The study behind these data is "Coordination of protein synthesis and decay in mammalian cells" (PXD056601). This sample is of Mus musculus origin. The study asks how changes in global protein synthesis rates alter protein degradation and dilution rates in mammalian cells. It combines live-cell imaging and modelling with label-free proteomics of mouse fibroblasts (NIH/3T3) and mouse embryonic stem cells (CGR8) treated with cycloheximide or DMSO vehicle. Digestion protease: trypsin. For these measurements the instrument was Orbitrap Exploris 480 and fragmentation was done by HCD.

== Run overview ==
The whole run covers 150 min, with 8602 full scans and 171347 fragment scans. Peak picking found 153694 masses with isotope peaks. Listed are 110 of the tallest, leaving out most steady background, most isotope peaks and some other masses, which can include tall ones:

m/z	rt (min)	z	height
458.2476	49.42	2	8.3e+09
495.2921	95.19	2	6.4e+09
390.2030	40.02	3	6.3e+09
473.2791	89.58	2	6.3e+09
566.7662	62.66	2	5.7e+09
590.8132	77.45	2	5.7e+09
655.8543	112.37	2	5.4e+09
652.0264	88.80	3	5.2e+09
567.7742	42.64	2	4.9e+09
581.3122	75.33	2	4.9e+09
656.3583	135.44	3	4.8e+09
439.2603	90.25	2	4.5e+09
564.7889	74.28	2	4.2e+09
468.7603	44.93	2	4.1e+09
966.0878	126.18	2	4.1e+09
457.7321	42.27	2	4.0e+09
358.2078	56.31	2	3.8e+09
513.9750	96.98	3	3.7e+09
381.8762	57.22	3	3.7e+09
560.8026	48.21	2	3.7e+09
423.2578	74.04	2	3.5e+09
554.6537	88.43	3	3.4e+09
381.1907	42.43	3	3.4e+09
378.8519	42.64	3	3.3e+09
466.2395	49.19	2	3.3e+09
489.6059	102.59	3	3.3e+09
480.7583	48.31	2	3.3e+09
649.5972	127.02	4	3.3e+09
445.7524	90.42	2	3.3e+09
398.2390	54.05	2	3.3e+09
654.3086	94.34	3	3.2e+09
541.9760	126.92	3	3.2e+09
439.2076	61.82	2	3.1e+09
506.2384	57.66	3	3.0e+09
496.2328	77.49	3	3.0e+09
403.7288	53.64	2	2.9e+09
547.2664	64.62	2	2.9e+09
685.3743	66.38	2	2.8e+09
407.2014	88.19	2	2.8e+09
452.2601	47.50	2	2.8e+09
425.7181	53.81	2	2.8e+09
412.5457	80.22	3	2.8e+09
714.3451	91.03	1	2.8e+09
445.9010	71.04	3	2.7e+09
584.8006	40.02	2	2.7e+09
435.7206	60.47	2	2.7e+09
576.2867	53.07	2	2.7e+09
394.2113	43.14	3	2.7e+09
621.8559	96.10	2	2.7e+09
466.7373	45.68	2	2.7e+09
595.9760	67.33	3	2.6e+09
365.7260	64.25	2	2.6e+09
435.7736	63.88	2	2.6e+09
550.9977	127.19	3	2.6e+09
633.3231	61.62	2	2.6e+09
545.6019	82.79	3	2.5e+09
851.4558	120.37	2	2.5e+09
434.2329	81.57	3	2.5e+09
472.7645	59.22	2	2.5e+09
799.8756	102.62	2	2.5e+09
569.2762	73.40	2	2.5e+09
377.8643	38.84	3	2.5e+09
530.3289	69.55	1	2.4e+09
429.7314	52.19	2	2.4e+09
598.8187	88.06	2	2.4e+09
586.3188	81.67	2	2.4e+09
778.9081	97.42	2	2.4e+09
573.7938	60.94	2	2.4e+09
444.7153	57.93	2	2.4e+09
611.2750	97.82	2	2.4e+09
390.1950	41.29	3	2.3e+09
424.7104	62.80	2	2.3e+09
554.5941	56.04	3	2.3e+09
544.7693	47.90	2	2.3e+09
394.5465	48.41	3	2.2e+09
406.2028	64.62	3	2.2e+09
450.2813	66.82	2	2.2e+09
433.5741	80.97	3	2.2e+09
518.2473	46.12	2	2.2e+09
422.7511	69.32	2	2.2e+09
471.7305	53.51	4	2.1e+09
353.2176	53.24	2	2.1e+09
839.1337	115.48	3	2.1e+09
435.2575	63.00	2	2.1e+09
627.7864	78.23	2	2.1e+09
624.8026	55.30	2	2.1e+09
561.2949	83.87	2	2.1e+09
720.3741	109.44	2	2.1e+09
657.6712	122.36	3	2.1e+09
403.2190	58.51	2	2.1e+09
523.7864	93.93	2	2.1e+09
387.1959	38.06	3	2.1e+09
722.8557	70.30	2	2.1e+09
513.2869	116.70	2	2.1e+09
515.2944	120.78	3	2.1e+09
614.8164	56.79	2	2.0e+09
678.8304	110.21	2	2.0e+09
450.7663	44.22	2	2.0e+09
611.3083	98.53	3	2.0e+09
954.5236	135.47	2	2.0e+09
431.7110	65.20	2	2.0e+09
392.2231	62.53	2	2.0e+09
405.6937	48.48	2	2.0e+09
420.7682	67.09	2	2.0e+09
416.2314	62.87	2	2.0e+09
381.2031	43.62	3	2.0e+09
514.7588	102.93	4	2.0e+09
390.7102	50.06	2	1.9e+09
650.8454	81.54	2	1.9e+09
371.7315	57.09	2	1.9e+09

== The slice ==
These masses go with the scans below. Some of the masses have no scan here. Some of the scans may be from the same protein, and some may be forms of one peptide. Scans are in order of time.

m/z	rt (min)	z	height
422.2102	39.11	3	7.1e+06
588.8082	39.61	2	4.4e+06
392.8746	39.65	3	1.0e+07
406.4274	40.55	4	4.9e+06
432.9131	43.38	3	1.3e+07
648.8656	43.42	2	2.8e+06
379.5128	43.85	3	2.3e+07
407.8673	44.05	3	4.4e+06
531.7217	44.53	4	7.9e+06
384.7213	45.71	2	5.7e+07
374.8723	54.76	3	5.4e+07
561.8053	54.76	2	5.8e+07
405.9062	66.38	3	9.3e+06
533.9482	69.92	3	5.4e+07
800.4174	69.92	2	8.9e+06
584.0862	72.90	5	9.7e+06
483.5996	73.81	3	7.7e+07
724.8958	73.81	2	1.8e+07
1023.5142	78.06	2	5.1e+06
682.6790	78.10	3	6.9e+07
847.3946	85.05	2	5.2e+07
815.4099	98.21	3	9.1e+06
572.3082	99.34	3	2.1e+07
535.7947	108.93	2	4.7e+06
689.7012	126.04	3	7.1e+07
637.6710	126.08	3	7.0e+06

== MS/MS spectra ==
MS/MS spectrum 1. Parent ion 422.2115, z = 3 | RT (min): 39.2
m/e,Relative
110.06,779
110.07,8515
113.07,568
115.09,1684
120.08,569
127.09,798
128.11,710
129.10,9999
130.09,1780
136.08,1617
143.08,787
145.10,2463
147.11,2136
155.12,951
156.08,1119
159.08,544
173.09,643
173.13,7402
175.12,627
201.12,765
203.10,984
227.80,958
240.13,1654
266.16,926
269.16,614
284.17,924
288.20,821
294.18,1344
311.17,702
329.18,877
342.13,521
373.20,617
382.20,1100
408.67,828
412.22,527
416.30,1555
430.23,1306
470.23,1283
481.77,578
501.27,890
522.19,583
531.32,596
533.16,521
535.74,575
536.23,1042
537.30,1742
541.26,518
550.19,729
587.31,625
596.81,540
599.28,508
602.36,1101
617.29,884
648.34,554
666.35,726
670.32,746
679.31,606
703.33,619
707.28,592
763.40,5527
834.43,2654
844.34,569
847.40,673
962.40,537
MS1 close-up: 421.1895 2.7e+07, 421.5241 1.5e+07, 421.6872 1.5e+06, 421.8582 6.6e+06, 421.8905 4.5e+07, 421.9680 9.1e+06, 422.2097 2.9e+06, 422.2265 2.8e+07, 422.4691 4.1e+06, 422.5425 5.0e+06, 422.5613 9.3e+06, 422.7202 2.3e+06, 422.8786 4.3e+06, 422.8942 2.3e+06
Interpreted peaks: y1 = 147.11 | y3 = 416.30 | y4 = 531.32 | y4++ = 266.16 | y5 = 602.36 | b4 = 550.19 | b8 = 962.40 | y1-H2O = 129.10 | y1-NH3 = 130.09 | a4 = 522.19 | Imm-H = 110.07
Proposed sequence: C(cam)DHHIADLRK
Estimated confidence: 99%
Other candidates: none

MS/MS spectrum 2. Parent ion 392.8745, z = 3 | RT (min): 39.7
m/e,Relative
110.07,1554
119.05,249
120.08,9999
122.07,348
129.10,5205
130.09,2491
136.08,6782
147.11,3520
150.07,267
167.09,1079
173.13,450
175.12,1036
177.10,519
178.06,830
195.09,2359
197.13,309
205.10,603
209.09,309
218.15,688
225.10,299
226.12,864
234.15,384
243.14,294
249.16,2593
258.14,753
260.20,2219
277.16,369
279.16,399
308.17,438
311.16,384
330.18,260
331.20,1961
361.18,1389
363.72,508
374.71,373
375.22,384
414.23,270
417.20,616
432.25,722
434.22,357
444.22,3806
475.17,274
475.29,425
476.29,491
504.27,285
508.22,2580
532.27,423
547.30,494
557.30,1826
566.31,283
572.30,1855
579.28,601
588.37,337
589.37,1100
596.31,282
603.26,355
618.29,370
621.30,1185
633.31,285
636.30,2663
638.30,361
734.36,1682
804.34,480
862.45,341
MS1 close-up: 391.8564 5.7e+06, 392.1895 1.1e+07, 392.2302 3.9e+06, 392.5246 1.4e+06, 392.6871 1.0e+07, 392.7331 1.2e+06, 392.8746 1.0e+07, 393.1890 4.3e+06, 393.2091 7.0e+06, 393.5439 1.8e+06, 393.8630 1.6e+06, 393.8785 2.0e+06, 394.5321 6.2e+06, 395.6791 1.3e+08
Interpreted peaks: y1 = 147.11 | y2 = 260.20 | y3 = 375.22 | y4 = 504.27 | y5 = 633.31 | y6 = 734.36 | y7 = 862.45 | y9++ = 532.27 | y1-H2O = 129.10 | y1-NH3 = 130.09 | a2 = 173.13
Proposed sequence: LSNKTEEDIK
Estimated confidence: 99%
Other candidates: none

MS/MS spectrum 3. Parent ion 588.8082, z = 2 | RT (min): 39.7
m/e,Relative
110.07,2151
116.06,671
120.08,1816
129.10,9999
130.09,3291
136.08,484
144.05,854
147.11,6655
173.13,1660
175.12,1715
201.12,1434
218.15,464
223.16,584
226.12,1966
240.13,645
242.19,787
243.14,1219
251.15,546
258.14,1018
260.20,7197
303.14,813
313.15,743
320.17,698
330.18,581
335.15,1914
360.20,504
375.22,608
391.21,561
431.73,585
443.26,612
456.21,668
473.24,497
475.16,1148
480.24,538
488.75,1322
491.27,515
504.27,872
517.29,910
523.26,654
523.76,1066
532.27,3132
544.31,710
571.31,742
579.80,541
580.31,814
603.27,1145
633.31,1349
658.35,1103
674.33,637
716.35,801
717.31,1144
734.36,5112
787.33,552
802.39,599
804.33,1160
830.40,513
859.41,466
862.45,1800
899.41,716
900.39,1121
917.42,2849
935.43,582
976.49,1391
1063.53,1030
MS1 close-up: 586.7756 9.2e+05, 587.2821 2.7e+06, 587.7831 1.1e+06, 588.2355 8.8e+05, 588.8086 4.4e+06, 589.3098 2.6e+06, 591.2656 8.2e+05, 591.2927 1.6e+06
Same neutral mass as scan 2, in a different charge state and at about the same time. Shared peaks include scan 2's y1, y2, y3, y4, y5, y6, y7 and y9++.
Interpreted peaks: y1 = 147.11 | y2 = 260.20 | y3 = 375.22 | y4 = 504.27 | y5 = 633.31 | y6 = 734.36 | y7 = 862.45 | y7++ = 431.73 | y8 = 976.49 | y8++ = 488.75 | y9 = 1063.53 | y9++ = 532.27 | b2 = 201.12 | b4 = 443.26 | b5 = 544.31 | b7 = 802.39 | b8 = 917.42 | y1-H2O = 129.10 | y1-NH3 = 130.09 | y2-H2O = 242.19 | y8-NH3++ = 480.24 | y9-H2O++ = 523.26 | y9-NH3++ = 523.76 | b8-H2O = 899.41 | b8-NH3 = 900.39 | a2 = 173.13 | precursor-H2O++ = 579.80 | int(NK) = 243.14 | int(SNK) = 330.18 | int(NKTE) = 473.24 | int(TEED) = 475.16
Proposed sequence: LSNKTEEDIK
Estimated confidence: 99%
Other candidates: none

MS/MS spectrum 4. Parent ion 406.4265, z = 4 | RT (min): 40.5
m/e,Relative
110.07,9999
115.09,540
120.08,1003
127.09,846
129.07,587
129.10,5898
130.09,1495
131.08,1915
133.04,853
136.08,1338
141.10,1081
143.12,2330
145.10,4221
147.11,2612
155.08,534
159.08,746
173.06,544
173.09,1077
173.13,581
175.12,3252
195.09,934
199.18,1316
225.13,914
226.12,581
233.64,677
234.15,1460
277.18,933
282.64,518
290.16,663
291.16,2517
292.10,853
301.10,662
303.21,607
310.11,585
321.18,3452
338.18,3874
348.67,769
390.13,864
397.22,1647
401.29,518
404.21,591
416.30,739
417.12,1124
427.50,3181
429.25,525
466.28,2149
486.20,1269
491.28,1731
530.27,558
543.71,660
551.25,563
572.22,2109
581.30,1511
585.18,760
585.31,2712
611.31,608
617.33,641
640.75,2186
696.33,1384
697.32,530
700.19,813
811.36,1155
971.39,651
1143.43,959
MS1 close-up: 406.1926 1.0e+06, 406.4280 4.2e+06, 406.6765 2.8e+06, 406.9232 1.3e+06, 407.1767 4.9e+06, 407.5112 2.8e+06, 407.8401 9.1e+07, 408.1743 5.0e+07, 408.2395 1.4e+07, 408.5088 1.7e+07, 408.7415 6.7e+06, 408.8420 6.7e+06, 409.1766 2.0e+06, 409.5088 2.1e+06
Interpreted peaks: y1 = 175.12 | y2 = 338.18 | y3 = 466.28 | y3++ = 233.64 | y4 = 581.30 | y4++ = 291.16 | y5 = 696.33 | y5++ = 348.67 | y6 = 811.36 | y7 = 971.39 | y7++ = 486.20 | y8++ = 543.71 | y9 = 1143.43 | y9++ = 572.22 | y10++ = 640.75 | y10+++ = 427.50 | b2 = 173.09 | y3-NH3++ = 225.13 | y4-NH3++ = 282.64 | b2-H2O = 155.08 | a2 = 145.10 | int(AG) = 129.07 | int(GD) = 173.06 | int(HG) = 195.09 | int(HGD) = 310.11 | Imm-H = 110.07 | Imm-C(cam) = 133.04 | Imm-Y = 136.08
Proposed sequence: TAGIHGDC(cam)DDDKYR
Estimated confidence: 99%
Other candidates: none

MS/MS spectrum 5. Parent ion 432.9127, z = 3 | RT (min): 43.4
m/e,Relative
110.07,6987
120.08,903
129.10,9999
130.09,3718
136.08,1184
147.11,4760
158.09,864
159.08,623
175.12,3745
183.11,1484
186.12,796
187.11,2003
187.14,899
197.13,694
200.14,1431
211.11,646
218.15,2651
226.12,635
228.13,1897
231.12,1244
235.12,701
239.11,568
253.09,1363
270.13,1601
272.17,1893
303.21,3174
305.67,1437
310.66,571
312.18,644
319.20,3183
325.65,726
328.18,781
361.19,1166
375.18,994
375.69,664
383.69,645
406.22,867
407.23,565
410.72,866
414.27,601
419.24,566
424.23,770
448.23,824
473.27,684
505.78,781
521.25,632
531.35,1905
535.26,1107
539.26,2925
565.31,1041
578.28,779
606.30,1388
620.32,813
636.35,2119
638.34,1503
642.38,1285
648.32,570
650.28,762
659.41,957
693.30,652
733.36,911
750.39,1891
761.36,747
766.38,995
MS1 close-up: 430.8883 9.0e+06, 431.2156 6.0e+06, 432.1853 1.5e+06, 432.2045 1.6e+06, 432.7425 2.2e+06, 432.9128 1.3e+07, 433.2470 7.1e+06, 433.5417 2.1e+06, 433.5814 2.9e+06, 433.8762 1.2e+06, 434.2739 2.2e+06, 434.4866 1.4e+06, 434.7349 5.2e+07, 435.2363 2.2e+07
Interpreted peaks: y1 = 147.11 | y2 = 218.15 | y3 = 319.20 | y5 = 531.35 | y6 = 659.41 | y9++ = 505.78 | b2 = 159.08 | b4 = 424.23 | b5 = 539.26 | b5++ = 270.13 | b7 = 766.38 | b7++ = 383.69 | y1-H2O = 129.10 | y1-NH3 = 130.09 | y2-H2O = 200.14 | y4-H2O = 414.27 | y6-NH3 = 642.38 | b4-H2O = 406.22 | b5-H2O = 521.25 | b6-H2O = 620.32 | b6-H2O++ = 310.66 | b7-NH3++ = 375.18 | int(GK) = 186.12 | int(VQ) = 228.13 | int(HD) = 253.09 | Imm-H = 110.07
Proposed sequence: TGKHDVQVLTAK
Estimated confidence: 99%
Other candidates: none

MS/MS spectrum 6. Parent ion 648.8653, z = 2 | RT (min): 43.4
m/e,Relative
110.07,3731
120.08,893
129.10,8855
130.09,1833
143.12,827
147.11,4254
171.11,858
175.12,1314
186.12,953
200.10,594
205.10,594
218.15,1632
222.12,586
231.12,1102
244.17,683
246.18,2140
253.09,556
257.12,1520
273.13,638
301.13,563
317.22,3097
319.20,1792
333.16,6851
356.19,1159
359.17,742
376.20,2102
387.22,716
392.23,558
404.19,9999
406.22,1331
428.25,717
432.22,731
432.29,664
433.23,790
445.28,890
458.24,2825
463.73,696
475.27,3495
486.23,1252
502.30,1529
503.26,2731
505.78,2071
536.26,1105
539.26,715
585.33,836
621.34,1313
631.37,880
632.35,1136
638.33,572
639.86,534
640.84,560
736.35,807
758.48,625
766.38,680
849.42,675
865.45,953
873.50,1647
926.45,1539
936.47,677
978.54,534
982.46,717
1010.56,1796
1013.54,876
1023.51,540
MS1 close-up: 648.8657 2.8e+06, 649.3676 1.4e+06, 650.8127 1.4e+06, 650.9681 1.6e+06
Same neutral mass as scan 5, at another charge and at about the same time. The peaks in common include scan 5's b5, b7, y1, y2, y3 and y9++.
Interpreted peaks: y1 = 147.11 | y2 = 218.15 | y3 = 319.20 | y7 = 758.48 | y8 = 873.50 | y9 = 1010.56 | y9++ = 505.78 | b5 = 539.26 | b6 = 638.33 | b7 = 766.38 | b8 = 865.45 | b8++ = 433.23 | b9 = 978.54 | y1-H2O = 129.10 | y1-NH3 = 130.09 | y8-H2O++ = 428.25 | b4-H2O = 406.22 | precursor-H2O++ = 639.86 | Imm-H = 110.07
Proposed sequence: TGKHDVQVLTAK
Estimated confidence: 99%
Other candidates: none

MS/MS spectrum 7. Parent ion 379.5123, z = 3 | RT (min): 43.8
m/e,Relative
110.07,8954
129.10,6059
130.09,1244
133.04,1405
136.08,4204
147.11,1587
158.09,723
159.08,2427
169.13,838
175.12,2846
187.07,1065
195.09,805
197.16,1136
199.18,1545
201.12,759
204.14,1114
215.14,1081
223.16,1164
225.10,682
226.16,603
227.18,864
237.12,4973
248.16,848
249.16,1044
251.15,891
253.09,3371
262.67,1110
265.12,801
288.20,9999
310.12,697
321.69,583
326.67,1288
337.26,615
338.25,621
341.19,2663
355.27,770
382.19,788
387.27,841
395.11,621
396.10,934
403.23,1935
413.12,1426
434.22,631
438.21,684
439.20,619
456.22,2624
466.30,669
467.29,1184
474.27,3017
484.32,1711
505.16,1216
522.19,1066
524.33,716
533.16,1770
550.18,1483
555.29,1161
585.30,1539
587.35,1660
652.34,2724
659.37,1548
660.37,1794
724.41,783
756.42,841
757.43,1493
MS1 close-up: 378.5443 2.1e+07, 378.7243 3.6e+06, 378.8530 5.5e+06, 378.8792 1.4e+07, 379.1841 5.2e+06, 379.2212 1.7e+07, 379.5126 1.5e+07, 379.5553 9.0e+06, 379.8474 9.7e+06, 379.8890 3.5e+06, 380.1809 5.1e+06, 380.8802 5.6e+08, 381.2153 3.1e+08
Relative to scan 1, this peptide measures about 128.10 Da lighter. The peaks in common include scan 1's b4. Moved by the same mass: scan 1's y3 to 288.20 (y2 here), y4 to 403.23 (y3 here), y5 to 474.27 (y4 here).
Interpreted peaks: y1 = 175.12 | y2 = 288.20 | y3 = 403.23 | y4 = 474.27 | y5 = 587.35 | y6 = 724.41 | b3 = 413.12 | b4 = 550.18 | y1-NH3 = 158.09 | b3-H2O = 395.11 | a1 = 133.04 | a4 = 522.19 | Imm-H = 110.07
Proposed sequence: C(cam)DHHIADLR
Estimated confidence: 99%
Other candidates: none
Apparently also in the isolation window: KLLEPVDHGK, 3+, precursor 379.22. Ions: y1 = 147.11 | y2 = 204.14 | y3 = 341.19 | b3 = 355.27 | y4 = 456.22 | b4 = 484.32 | y5 = 555.29 | y6 = 652.34

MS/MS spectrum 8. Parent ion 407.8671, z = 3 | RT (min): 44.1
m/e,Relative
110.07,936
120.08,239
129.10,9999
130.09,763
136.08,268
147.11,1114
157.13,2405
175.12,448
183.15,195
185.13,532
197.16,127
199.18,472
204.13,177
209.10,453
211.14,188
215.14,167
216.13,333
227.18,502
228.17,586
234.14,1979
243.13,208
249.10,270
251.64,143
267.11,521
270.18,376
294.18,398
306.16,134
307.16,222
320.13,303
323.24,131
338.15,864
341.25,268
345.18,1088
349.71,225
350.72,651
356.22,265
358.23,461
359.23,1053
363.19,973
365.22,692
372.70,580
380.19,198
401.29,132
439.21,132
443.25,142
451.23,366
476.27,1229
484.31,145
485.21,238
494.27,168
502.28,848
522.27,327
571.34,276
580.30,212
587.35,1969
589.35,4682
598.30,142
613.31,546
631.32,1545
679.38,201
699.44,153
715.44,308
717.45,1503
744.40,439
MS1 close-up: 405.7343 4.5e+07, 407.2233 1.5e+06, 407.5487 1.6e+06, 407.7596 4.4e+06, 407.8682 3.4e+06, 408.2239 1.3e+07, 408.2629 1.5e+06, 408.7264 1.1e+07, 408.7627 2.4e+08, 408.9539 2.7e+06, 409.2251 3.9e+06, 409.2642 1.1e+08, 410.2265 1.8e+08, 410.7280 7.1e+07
Interpreted peaks: y1 = 175.12 | y2 = 306.16 | b2 = 216.13
Proposed sequence: KSTQAGDDLMR
Estimated confidence: 90%
Other candidates: none

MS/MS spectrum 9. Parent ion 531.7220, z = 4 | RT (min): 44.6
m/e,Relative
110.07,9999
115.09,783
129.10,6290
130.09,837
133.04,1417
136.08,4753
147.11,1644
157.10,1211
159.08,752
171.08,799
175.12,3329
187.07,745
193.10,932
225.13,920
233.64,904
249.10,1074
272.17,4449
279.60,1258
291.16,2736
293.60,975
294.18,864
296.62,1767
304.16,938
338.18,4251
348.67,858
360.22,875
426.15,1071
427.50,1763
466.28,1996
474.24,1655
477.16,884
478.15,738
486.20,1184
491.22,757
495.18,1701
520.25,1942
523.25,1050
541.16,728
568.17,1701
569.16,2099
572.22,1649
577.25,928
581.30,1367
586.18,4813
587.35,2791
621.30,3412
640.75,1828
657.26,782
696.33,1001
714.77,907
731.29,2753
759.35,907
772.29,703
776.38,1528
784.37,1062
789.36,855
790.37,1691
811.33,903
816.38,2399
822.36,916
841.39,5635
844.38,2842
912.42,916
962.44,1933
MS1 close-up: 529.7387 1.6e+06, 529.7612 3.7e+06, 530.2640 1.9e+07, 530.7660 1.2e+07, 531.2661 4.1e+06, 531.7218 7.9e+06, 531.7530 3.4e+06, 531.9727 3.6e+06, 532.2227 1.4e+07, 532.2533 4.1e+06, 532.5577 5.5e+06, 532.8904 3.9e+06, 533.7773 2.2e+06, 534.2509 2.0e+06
Against scan 4, the neutral mass is about 501.18 Da heavier. Recurring here: that scan's y4, y4++, y5, y5++, y7++, y9++, y10++ and y10+++.
Interpreted peaks: y1 = 175.12 | y2 = 338.18 | y3 = 466.28 | y3++ = 233.64 | y4 = 581.30 | y4++ = 291.16 | y5 = 696.33 | y5++ = 348.67 | y7++ = 486.20 | y9++ = 572.22 | y10++ = 640.75 | y10+++ = 427.50 | b7 = 731.29 | b8 = 844.38 | b9++ = 491.22 | b11++ = 577.25 | b12++ = 657.26 | b13++ = 714.77 | b14++ = 772.29 | y3-NH3++ = 225.13 | a8 = 816.38 | Imm-H = 110.07 | Imm-C(cam) = 133.04 | Imm-Y = 136.08
Proposed sequence: DDDRTAGIHGDC(cam)DDDKYR
Estimated confidence: 99%
Other candidates: none

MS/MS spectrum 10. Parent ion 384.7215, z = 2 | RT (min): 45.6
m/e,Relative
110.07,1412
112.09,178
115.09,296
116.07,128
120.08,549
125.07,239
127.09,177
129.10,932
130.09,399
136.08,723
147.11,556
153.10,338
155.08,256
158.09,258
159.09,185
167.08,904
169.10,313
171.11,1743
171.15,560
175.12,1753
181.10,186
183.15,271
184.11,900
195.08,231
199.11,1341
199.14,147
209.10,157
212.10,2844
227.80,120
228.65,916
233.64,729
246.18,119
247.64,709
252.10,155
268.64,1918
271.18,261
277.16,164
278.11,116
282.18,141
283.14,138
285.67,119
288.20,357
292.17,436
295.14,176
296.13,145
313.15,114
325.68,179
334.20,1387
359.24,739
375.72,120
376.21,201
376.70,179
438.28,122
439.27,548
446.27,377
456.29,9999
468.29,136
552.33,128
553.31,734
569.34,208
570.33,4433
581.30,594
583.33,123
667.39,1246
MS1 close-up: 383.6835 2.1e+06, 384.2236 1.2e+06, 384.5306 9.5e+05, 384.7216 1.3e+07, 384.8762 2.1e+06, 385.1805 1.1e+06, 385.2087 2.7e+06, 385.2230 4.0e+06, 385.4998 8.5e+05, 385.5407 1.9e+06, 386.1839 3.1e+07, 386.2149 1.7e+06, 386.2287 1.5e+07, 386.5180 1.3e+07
Interpreted peaks: y1 = 175.12 | y2 = 288.20 | y3 = 359.24 | y4 = 456.29 | y4++ = 228.65 | y5 = 570.33 | y5++ = 285.67 | y6 = 667.39 | y6++ = 334.20 | b2 = 199.11 | b3 = 313.15 | y1-NH3 = 158.09 | y2-NH3 = 271.18 | y4-H2O = 438.28 | y4-NH3 = 439.27 | y5-NH3 = 553.31 | y5-NH3++ = 277.16 | y6-NH3++ = 325.68 | b2-H2O = 181.10 | b3-H2O = 295.14 | b3-NH3 = 296.13 | a2 = 171.11 | precursor-H2O++ = 375.72 | precursor-NH3++ = 376.21 | int(PA) = 169.10 | int(PN-CO) = 184.11 | int(PN) = 212.10 | int(PAL) = 282.18 | int(NPA) = 283.14 | Imm-R-NH3 = 112.09
Proposed sequence: TPNPALR
Estimated confidence: 99%
Other candidates: none

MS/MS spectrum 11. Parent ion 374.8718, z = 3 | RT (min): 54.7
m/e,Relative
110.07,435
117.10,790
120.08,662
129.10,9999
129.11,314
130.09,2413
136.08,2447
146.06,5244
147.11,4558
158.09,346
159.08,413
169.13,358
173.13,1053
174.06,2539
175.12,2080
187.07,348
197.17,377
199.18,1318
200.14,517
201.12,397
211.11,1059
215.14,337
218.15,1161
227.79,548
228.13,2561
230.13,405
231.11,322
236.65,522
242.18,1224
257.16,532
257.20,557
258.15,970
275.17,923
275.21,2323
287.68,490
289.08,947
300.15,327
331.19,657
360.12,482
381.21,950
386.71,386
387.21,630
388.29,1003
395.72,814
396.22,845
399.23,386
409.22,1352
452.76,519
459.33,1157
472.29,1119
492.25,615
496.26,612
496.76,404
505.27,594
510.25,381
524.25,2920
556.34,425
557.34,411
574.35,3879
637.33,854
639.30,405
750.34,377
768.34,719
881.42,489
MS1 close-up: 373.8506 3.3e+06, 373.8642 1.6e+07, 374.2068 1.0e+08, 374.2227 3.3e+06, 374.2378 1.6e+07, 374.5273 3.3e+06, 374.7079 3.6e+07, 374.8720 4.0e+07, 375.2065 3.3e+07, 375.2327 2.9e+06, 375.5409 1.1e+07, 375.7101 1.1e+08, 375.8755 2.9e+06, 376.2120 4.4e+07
Interpreted peaks: y1 = 147.11 | y2 = 218.15 | y3 = 381.21 | y4 = 510.25 | y5 = 639.30 | y6 = 768.34 | y7 = 881.42 | y8++ = 505.27 | b2 = 242.18 | y1-H2O = 129.10 | y1-NH3 = 130.09 | y2-H2O = 200.14 | y2-NH3 = 201.12 | y4-H2O = 492.25 | y6-H2O = 750.34 | b3-H2O++ = 169.13 | Imm-Y = 136.08
Proposed sequence: IKIEEEYAK
Estimated confidence: 99%
Other candidates: none

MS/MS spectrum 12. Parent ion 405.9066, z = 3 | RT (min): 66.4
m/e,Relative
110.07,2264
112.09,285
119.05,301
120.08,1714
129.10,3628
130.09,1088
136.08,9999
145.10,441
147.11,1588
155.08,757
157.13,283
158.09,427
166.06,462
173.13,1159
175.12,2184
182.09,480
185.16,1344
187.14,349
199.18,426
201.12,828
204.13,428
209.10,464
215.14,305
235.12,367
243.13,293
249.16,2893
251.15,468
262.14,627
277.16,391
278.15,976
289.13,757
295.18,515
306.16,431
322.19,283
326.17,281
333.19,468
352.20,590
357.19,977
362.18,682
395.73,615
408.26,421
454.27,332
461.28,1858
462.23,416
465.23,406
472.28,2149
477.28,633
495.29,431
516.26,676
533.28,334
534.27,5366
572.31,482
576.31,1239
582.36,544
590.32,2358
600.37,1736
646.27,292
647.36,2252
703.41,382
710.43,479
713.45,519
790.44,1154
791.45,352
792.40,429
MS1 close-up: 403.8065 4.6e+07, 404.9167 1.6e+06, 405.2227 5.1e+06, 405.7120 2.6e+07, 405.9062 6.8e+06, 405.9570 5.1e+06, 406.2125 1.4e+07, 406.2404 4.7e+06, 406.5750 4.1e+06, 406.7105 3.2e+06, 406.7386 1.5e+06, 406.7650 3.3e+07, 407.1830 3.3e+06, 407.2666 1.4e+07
Interpreted peaks: y1 = 147.11 | y4 = 461.28 | y5 = 590.32 | y6 = 703.41 | y6++ = 352.20 | y7 = 790.44 | y7++ = 395.73 | y1-H2O = 129.10 | y1-NH3 = 130.09 | y5-H2O = 572.31 | b2-H2O = 182.09 | b3-H2O = 295.18 | b4-H2O = 408.26 | b5-H2O = 495.29 | Imm-R-NH3 = 112.09
Proposed sequence: QALLSLEGTRK
Estimated confidence: 99%
Other candidates: none

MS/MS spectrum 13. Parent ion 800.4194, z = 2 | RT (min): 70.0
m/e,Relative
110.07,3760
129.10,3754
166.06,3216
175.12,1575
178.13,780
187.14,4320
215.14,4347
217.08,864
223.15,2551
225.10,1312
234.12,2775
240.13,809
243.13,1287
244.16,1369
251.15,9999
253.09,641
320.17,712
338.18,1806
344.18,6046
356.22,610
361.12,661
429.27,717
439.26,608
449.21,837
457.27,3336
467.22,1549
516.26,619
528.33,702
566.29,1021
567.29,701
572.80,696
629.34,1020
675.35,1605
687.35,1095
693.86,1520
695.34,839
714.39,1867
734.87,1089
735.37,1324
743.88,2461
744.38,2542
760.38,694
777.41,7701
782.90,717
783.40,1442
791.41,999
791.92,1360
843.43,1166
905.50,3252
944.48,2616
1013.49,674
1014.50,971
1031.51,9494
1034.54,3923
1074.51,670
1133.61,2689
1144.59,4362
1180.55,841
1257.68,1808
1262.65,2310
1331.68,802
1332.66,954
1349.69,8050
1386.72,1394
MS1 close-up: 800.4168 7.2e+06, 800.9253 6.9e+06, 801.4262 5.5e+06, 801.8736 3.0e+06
Interpreted peaks: y1 = 175.12 | y6 = 777.41 | y7 = 905.50 | y8 = 1034.54 | y9 = 1133.61 | y10 = 1262.65 | y11 = 1349.69 | y11++ = 675.35 | y12++ = 743.88 | b2 = 251.15 | b3 = 338.18 | b4 = 467.22 | b5 = 566.29 | b6 = 695.34 | y6-NH3 = 760.38 | y11-H2O = 1331.68 | y11-NH3 = 1332.66 | y12-H2O++ = 734.87 | b3-H2O = 320.17 | b4-H2O = 449.21 | a2 = 223.15 | precursor-H2O++ = 791.41 | int(SE) = 217.08 | int(HS) = 225.10 | Imm-H = 110.07 | y12-H2O++ M+1 = 735.37 | y12++ M+1 = 744.38 | precursor-H2O++ M+1 = 791.92
Proposed sequence: LHSEVEKPLMNFR
Estimated confidence: 99%
Other candidates: none

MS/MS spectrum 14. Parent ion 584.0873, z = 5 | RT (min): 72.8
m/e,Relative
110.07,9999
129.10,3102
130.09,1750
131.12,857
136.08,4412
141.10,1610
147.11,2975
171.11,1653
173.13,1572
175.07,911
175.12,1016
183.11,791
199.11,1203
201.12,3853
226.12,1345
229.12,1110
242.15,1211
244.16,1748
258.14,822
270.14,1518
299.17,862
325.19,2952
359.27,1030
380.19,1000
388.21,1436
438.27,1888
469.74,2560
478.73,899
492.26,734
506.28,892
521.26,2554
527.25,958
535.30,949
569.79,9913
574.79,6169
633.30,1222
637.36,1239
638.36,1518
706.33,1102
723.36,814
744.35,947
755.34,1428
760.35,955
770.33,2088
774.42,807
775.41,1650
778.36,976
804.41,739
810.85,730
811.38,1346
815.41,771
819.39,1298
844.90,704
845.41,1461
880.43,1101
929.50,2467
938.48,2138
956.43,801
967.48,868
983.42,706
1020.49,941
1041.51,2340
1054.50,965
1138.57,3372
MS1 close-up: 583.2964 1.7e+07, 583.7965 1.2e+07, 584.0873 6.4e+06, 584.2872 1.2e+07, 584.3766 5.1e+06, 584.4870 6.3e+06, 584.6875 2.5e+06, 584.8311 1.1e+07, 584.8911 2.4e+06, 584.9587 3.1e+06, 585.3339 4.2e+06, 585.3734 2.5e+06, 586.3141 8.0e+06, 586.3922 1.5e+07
Interpreted peaks: y1 = 175.12 | y4 = 506.28 | y7 = 815.41 | y9 = 1041.51 | y9++ = 521.26 | y10 = 1138.57 | y10++ = 569.79 | y10+++ = 380.19 | y16++ = 844.90 | y17++ = 880.43 | y20+++ = 706.33 | y21+++ = 744.35 | b2 = 175.07 | b10 = 1020.49 | b3-H2O = 270.14 | Imm-H = 110.07 | Imm-Y = 136.08
Proposed sequence: SSLPTTVNGYHASGTPAHPPETAHMSLR
Estimated confidence: 90%
Other candidates: none

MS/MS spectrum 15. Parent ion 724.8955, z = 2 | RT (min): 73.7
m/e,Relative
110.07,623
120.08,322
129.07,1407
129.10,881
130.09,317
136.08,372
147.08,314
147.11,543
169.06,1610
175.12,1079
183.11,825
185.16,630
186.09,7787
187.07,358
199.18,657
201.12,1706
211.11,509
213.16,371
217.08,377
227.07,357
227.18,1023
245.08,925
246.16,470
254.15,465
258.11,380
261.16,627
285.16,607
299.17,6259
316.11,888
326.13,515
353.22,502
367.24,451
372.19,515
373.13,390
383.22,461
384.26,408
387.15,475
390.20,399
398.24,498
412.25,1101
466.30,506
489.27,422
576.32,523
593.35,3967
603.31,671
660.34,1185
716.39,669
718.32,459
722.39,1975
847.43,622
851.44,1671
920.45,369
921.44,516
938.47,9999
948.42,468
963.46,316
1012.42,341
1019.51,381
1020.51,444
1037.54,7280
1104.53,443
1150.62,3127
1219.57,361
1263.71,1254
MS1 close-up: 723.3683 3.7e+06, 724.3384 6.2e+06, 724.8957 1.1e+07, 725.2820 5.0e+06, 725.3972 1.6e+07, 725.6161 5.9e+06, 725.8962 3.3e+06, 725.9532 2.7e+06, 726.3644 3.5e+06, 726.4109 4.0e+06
Interpreted peaks: y1 = 175.12 | y2 = 246.16 | y3 = 383.22 | y5 = 593.35 | y6 = 722.39 | y7 = 851.44 | y8 = 938.47 | y9 = 1037.54 | y10 = 1150.62 | y11 = 1263.71 | b2 = 186.09 | b3 = 299.17 | b4 = 412.25 | y5-NH3 = 576.32 | y8-H2O = 920.45 | y8-NH3 = 921.44 | y9-NH3 = 1020.51 | b2-NH3 = 169.06 | a4 = 384.26 | int(LV-CO) = 185.16 | int(LL-CO) = 199.18 | int(LV) = 213.16 | int(SE) = 217.08 | int(LL) = 227.18 | Imm-H = 110.07
Proposed sequence: GQLLVSEEPLHAR
Estimated confidence: 99%
Other candidates: none

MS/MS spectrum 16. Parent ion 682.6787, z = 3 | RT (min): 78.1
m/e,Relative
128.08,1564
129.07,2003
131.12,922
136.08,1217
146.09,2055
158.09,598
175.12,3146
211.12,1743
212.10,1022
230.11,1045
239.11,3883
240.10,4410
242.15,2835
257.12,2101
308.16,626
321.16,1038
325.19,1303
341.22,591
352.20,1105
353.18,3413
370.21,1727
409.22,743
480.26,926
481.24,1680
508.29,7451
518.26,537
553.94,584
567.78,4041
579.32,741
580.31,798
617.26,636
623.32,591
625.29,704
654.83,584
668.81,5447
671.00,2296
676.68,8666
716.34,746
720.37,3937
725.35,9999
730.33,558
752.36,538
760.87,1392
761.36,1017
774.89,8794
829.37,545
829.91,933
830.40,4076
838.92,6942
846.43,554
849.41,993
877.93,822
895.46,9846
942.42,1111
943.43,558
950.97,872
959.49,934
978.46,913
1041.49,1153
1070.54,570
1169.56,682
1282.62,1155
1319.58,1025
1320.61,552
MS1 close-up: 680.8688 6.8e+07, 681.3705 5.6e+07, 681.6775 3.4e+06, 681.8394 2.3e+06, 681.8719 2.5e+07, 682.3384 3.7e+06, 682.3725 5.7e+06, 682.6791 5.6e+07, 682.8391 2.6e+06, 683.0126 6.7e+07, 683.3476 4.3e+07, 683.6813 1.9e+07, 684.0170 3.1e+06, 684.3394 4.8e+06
Interpreted peaks: y1 = 175.12 | y3 = 409.22 | y4 = 508.29 | y5 = 623.32 | y6 = 720.37 | y7 = 849.41 | y8 = 978.46 | y9++ = 567.78 | y10++ = 625.29 | y11++ = 668.81 | y12++ = 725.35 | y13++ = 774.89 | y14++ = 838.92 | y15++ = 895.46 | y16++ = 959.49 | b2 = 257.12 | b3 = 370.21 | y1-NH3 = 158.09 | y2-NH3 = 321.16 | y11-NH3 = 1319.58 | y12-H2O++ = 716.34 | y14-H2O++ = 829.91 | y14-NH3++ = 830.40 | y16-NH3++ = 950.97 | b2-H2O = 239.11 | b2-NH3 = 240.10 | b3-H2O = 352.20 | b3-NH3 = 353.18 | b4-H2O = 480.26 | b4-NH3 = 481.24 | b5-H2O = 579.32 | b5-NH3 = 580.31 | b11-H2O++ = 654.83 | b13-H2O++ = 760.87 | b13-NH3++ = 761.36 | precursor-H2O+++ = 676.68 | int(QL) = 242.15 | Imm-Y = 136.08
Proposed sequence: QQLQVISDREEPDVAYR
Estimated confidence: 99%
Other candidates: none

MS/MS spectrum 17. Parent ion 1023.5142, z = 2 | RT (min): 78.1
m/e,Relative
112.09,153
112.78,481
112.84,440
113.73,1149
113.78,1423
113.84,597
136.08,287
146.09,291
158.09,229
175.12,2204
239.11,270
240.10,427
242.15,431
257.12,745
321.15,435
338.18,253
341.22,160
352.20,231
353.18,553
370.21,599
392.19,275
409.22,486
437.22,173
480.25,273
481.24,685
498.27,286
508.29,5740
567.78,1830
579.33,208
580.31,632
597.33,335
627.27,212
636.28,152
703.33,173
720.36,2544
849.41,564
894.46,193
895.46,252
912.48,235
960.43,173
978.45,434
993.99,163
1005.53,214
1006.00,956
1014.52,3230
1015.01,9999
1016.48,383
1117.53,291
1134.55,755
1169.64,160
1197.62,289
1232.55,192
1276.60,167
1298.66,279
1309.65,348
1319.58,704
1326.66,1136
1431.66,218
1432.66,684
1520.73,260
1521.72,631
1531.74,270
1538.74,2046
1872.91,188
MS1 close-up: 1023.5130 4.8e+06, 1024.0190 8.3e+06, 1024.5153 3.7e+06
Same neutral mass as scan 16, in a different charge state and at about the same time. The peaks in common include that scan's y1, y3, y4, y6, y7, y8, y9++ and y15++.
Interpreted peaks: y1 = 175.12 | y2 = 338.18 | y3 = 409.22 | y4 = 508.29 | y6 = 720.36 | y7 = 849.41 | y8 = 978.45 | y9 = 1134.55 | y9++ = 567.78 | y15++ = 895.46 | b2 = 257.12 | b3 = 370.21 | b4 = 498.27 | b5 = 597.33 | b8 = 912.48 | b10 = 1197.62 | b11 = 1326.66 | b13 = 1538.74 | y1-NH3 = 158.09 | y2-NH3 = 321.15 | y3-NH3 = 392.19 | y8-H2O = 960.43 | y9-NH3 = 1117.53 | y10-NH3 = 1232.55 | y11-NH3 = 1319.58 | y12-NH3 = 1432.66 | y13-NH3 = 1531.74 | b2-H2O = 239.11 | b2-NH3 = 240.10 | b3-H2O = 352.20 | b3-NH3 = 353.18 | b4-H2O = 480.25 | b4-NH3 = 481.24 | b5-H2O = 579.33 | b5-NH3 = 580.31 | b8-H2O = 894.46 | b11-NH3 = 1309.65 | b13-H2O = 1520.73 | b13-NH3 = 1521.72 | a11 = 1298.66 | precursor-H2O++ = 1014.52 | precursor-NH3++ = 1015.01 | int(QL) = 242.15 | int(LQV) = 341.22 | Imm-R-NH3 = 112.09 | Imm-Y = 136.08
Proposed sequence: QQLQVISDREEPDVAYR
Estimated confidence: 99%
Other candidates: none

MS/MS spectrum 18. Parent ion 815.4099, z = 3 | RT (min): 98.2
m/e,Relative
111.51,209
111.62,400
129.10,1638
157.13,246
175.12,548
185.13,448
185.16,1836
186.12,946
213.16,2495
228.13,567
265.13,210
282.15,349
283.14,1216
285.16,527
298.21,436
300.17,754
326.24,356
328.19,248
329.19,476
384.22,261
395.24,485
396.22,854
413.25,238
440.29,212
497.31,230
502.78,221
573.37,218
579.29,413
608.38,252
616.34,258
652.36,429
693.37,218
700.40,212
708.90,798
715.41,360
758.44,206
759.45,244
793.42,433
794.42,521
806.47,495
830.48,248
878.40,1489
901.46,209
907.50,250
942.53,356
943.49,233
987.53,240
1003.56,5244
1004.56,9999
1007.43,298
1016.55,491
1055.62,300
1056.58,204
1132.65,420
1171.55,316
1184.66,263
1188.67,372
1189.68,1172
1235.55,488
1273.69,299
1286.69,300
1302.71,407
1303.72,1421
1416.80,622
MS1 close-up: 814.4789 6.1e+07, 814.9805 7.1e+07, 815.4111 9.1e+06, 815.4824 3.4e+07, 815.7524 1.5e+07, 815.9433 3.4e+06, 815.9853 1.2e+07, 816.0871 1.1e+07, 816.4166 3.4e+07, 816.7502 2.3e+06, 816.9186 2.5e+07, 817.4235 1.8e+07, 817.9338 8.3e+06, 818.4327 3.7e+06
Interpreted peaks: y5 = 573.37 | y6 = 759.45 | y7 = 830.48 | y9 = 1016.55 | y12 = 1273.69 | y17++ = 901.46 | b11 = 1171.55 | y1-H2O = 129.10
Proposed sequence: LSQNSLAAQEEGSLGEAWAQVKK
Estimated confidence: 90%
Other candidates: none
Apparently also in the isolation window: LVINGKPITIFQER, 2+, precursor 814.48. Ions: y1 = 175.12 | b2 = 213.16 | b3 = 326.24 | b4 = 440.29 | y4 = 579.29 | y6 = 793.42 | y8 = 1003.56 | y10 = 1188.67 | y11 = 1302.71

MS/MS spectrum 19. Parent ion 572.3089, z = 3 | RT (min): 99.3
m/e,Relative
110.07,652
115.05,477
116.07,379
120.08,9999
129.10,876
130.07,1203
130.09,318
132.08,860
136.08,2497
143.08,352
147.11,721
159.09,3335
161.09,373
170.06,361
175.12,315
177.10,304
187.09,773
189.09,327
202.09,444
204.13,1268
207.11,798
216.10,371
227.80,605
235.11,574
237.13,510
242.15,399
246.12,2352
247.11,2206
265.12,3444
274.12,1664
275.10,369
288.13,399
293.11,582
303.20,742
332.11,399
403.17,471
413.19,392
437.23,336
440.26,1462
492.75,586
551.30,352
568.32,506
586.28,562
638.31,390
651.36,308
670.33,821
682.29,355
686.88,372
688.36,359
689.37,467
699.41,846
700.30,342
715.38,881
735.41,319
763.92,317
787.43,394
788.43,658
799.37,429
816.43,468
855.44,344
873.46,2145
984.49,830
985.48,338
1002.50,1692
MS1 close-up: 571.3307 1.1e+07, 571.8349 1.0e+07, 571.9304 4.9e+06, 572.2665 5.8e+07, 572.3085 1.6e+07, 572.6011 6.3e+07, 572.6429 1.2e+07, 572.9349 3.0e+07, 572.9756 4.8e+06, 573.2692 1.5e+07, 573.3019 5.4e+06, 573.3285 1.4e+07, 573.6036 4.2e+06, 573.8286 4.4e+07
Interpreted peaks: y1 = 147.11 | y11++ = 651.36 | y12++ = 686.88 | y13++ = 735.41 | y14++ = 763.92 | b2 = 189.09 | b9 = 855.44 | y1-H2O = 129.10 | y1-NH3 = 130.09 | a2 = 161.09 | Imm-W = 159.09
Proposed sequence: STGPAGDRLTLELWAK
Estimated confidence: 90%
Other candidates: none
Apparently also in the isolation window: EYFSWEGTFQHVGK, 3+, precursor 572.27. Ions: y2 = 204.13 | b2 = 293.11 | y3 = 303.20 | y4 = 440.26 | y5 = 568.32 | y6 = 715.38 | y7 = 816.43 | y8 = 873.46 | y9 = 1002.50

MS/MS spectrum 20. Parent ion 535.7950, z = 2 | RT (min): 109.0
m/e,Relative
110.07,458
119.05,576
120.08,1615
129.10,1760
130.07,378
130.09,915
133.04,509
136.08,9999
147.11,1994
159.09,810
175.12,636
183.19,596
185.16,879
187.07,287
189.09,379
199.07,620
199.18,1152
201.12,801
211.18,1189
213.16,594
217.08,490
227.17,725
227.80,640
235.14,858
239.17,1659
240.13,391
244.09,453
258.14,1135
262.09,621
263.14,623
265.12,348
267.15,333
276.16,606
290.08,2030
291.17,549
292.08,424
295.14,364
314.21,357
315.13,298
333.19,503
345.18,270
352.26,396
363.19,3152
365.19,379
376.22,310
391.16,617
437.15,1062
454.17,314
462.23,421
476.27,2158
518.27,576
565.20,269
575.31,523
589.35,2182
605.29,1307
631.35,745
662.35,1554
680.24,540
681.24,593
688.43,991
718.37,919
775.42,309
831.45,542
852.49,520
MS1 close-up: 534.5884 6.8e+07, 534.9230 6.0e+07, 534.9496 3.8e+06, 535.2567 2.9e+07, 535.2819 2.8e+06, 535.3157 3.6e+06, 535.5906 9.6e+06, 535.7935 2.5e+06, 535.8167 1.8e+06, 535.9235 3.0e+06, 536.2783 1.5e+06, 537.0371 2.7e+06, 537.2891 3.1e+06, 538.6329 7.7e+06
Interpreted peaks: y1 = 175.12 | y3 = 333.19 | y4 = 462.23 | y5 = 575.31 | y6 = 662.35 | y7 = 775.42
Proposed sequence: (pyro)-QALLSLEGTR
Estimated confidence: 90%
Other candidates: none

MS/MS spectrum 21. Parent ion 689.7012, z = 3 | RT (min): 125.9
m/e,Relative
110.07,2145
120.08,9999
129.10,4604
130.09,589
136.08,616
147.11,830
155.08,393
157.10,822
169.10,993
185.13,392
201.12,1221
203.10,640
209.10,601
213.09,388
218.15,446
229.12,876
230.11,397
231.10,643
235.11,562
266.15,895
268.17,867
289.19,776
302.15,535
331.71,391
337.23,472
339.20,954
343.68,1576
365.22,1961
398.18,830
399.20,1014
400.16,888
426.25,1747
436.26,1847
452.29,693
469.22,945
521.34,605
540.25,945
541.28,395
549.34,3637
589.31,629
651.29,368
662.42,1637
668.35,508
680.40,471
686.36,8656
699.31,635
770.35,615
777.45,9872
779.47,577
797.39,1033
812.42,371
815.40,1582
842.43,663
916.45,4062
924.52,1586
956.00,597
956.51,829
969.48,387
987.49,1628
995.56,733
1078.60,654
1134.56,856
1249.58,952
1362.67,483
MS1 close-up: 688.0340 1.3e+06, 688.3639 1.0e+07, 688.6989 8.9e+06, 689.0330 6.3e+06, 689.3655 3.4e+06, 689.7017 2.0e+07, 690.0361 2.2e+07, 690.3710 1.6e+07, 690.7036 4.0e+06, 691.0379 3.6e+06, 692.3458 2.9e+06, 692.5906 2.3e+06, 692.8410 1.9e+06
Interpreted peaks: y1 = 147.11 | y2 = 218.15 | y3 = 289.19 | y4 = 426.25 | y5 = 589.31 | y6 = 686.36 | y6++ = 343.68 | y7 = 815.40 | y8 = 916.45 | y9 = 987.49 | y10 = 1134.56 | y11 = 1249.58 | y12 = 1362.67 | y18++ = 956.00 | b2 = 157.10 | y1-NH3 = 130.09 | y2-NH3 = 201.12 | y7-H2O = 797.39 | y7-H2O++ = 399.20 | y9-H2O = 969.48 | a2 = 129.10 | int(PA) = 169.10 | int(AL) = 185.13 | int(TE-CO) = 203.10 | int(HA) = 209.10 | int(TE-H2O) = 213.09 | int(LD) = 229.12 | int(TE) = 231.10 | int(PPA) = 266.15 | int(PAV) = 268.17 | int(PAVA) = 339.20 | int(VPPA) = 365.22 | int(PYH) = 398.18 | int(PPAVA) = 436.26 | int(PAVAL) = 452.29 | int(PYHA) = 469.22 | int(PPAVAL) = 549.34 | Imm-H = 110.07 | Imm-F = 120.08 | Imm-Y = 136.08 | y18++ M+1 = 956.51
Proposed sequence: GVPPAVALLDFATEPYHAAK
Estimated confidence: 99%
Other candidates: none

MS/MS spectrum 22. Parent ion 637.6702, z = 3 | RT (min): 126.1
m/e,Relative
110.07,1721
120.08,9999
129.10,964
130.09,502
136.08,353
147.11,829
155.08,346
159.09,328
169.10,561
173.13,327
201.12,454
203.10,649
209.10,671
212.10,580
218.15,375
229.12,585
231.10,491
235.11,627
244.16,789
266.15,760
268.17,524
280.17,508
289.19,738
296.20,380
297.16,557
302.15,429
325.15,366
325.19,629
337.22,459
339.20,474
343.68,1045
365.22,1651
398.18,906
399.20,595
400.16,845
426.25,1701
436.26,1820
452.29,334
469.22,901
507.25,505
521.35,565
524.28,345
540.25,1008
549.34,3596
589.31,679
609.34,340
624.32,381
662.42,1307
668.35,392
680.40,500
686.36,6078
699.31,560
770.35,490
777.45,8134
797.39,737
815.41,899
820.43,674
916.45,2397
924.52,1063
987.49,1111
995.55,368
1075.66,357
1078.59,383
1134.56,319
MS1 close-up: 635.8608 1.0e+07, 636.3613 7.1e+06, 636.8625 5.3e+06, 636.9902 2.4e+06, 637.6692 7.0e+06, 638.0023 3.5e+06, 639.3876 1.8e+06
Against scan 21, this peptide measures about 156.09 Da lighter. The peaks in common include scan 21's y4, y5, y6, y6++, y7, y8, y9 and y10.
Interpreted peaks: y1 = 147.11 | y2 = 218.15 | y3 = 289.19 | y4 = 426.25 | y5 = 589.31 | y6 = 686.36 | y6++ = 343.68 | y7 = 815.41 | y8 = 916.45 | y9 = 987.49 | y10 = 1134.56 | b3 = 266.15 | b4 = 365.22 | b6 = 549.34 | b7 = 662.42 | b8 = 777.45 | b9 = 924.52 | b10 = 995.55 | y1-H2O = 129.10 | y1-NH3 = 130.09 | y2-NH3 = 201.12 | y7-H2O = 797.39 | y7-H2O++ = 399.20 | b11-H2O = 1078.59 | a4 = 337.22 | a6 = 521.35 | int(PA) = 169.10 | int(TE-CO) = 203.10 | int(HA) = 209.10 | int(LD) = 229.12 | int(TE) = 231.10 | int(PAV) = 268.17 | int(PAVA) = 339.20 | int(PYH) = 398.18 | int(PAVAL) = 452.29 | int(PYHA) = 469.22 | int(PYHAA) = 540.25 | Imm-H = 110.07 | Imm-F = 120.08 | Imm-Y = 136.08
Proposed sequence: PPAVALLDFATEPYHAAK
Estimated confidence: 99%
Other candidates: none

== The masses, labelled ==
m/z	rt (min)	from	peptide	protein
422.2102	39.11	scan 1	C(cam)DHHIADLRK	Gas7
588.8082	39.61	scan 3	LSNKTEEDIK	Gas7
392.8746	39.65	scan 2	LSNKTEEDIK	Gas7
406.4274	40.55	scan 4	TAGIHGDC(cam)DDDKYR	Zfpl1
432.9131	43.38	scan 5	TGKHDVQVLTAK	Cspg4
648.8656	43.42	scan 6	TGKHDVQVLTAK	Cspg4
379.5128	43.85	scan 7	C(cam)DHHIADLR	Gas7
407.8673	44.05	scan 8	KSTQAGDDLMR	Gas7
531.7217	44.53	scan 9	DDDRTAGIHGDC(cam)DDDKYR	Zfpl1
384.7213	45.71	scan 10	TPNPALR	Cspg4
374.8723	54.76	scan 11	IKIEEEYAK	Gas7
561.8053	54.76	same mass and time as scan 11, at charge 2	IKIEEEYAK	Gas7
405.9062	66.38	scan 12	QALLSLEGTRK	Cspg4
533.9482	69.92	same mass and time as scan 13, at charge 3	LHSEVEKPLMNFR	Gas7
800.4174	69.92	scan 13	LHSEVEKPLMNFR	Gas7
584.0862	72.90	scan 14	SSLPTTVNGYHASGTPAHPPETAHMSLR	Gas7
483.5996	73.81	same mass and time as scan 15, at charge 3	GQLLVSEEPLHAR	Cspg4
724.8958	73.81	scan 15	GQLLVSEEPLHAR	Cspg4
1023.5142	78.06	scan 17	QQLQVISDREEPDVAYR	Cspg4
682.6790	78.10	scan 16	QQLQVISDREEPDVAYR	Cspg4
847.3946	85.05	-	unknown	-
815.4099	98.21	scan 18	LSQNSLAAQEEGSLGEAWAQVKK	Gas7
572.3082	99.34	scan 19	STGPAGDRLTLELWAK	Cspg4
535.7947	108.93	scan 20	(pyro)-QALLSLEGTR	Cspg4
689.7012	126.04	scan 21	GVPPAVALLDFATEPYHAAK	Cspg4
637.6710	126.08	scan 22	PPAVALLDFATEPYHAAK	Cspg4

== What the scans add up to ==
- Scans 1, 2, 3, 7, 8, 11, 13, 14 and 18: 8 peptides of Growth arrest-specific protein 7 (Gas7, Q60780). These scans cover residues 68-95, 190-198, 203-225, 241-253, 263-272, 306-315 and 320-330 of its 421 residues.
- Scans 4 and 9: 2 peptides of Zinc finger protein-like 1 (Zfpl1, Q9DB43). These scans cover residues 219-236 of its 310 residues.
- Scans 5, 6, 10, 12, 15, 16, 17, 19, 20, 21 and 22: 9 peptides of Chondroitin sulfate proteoglycan 4 (Cspg4, Q8VHY0). These scans cover residues 1584-1594, 1763-1775, 1969-1985, 2139-2174, 2257-2268 and 2315-2321 of its 2327 residues.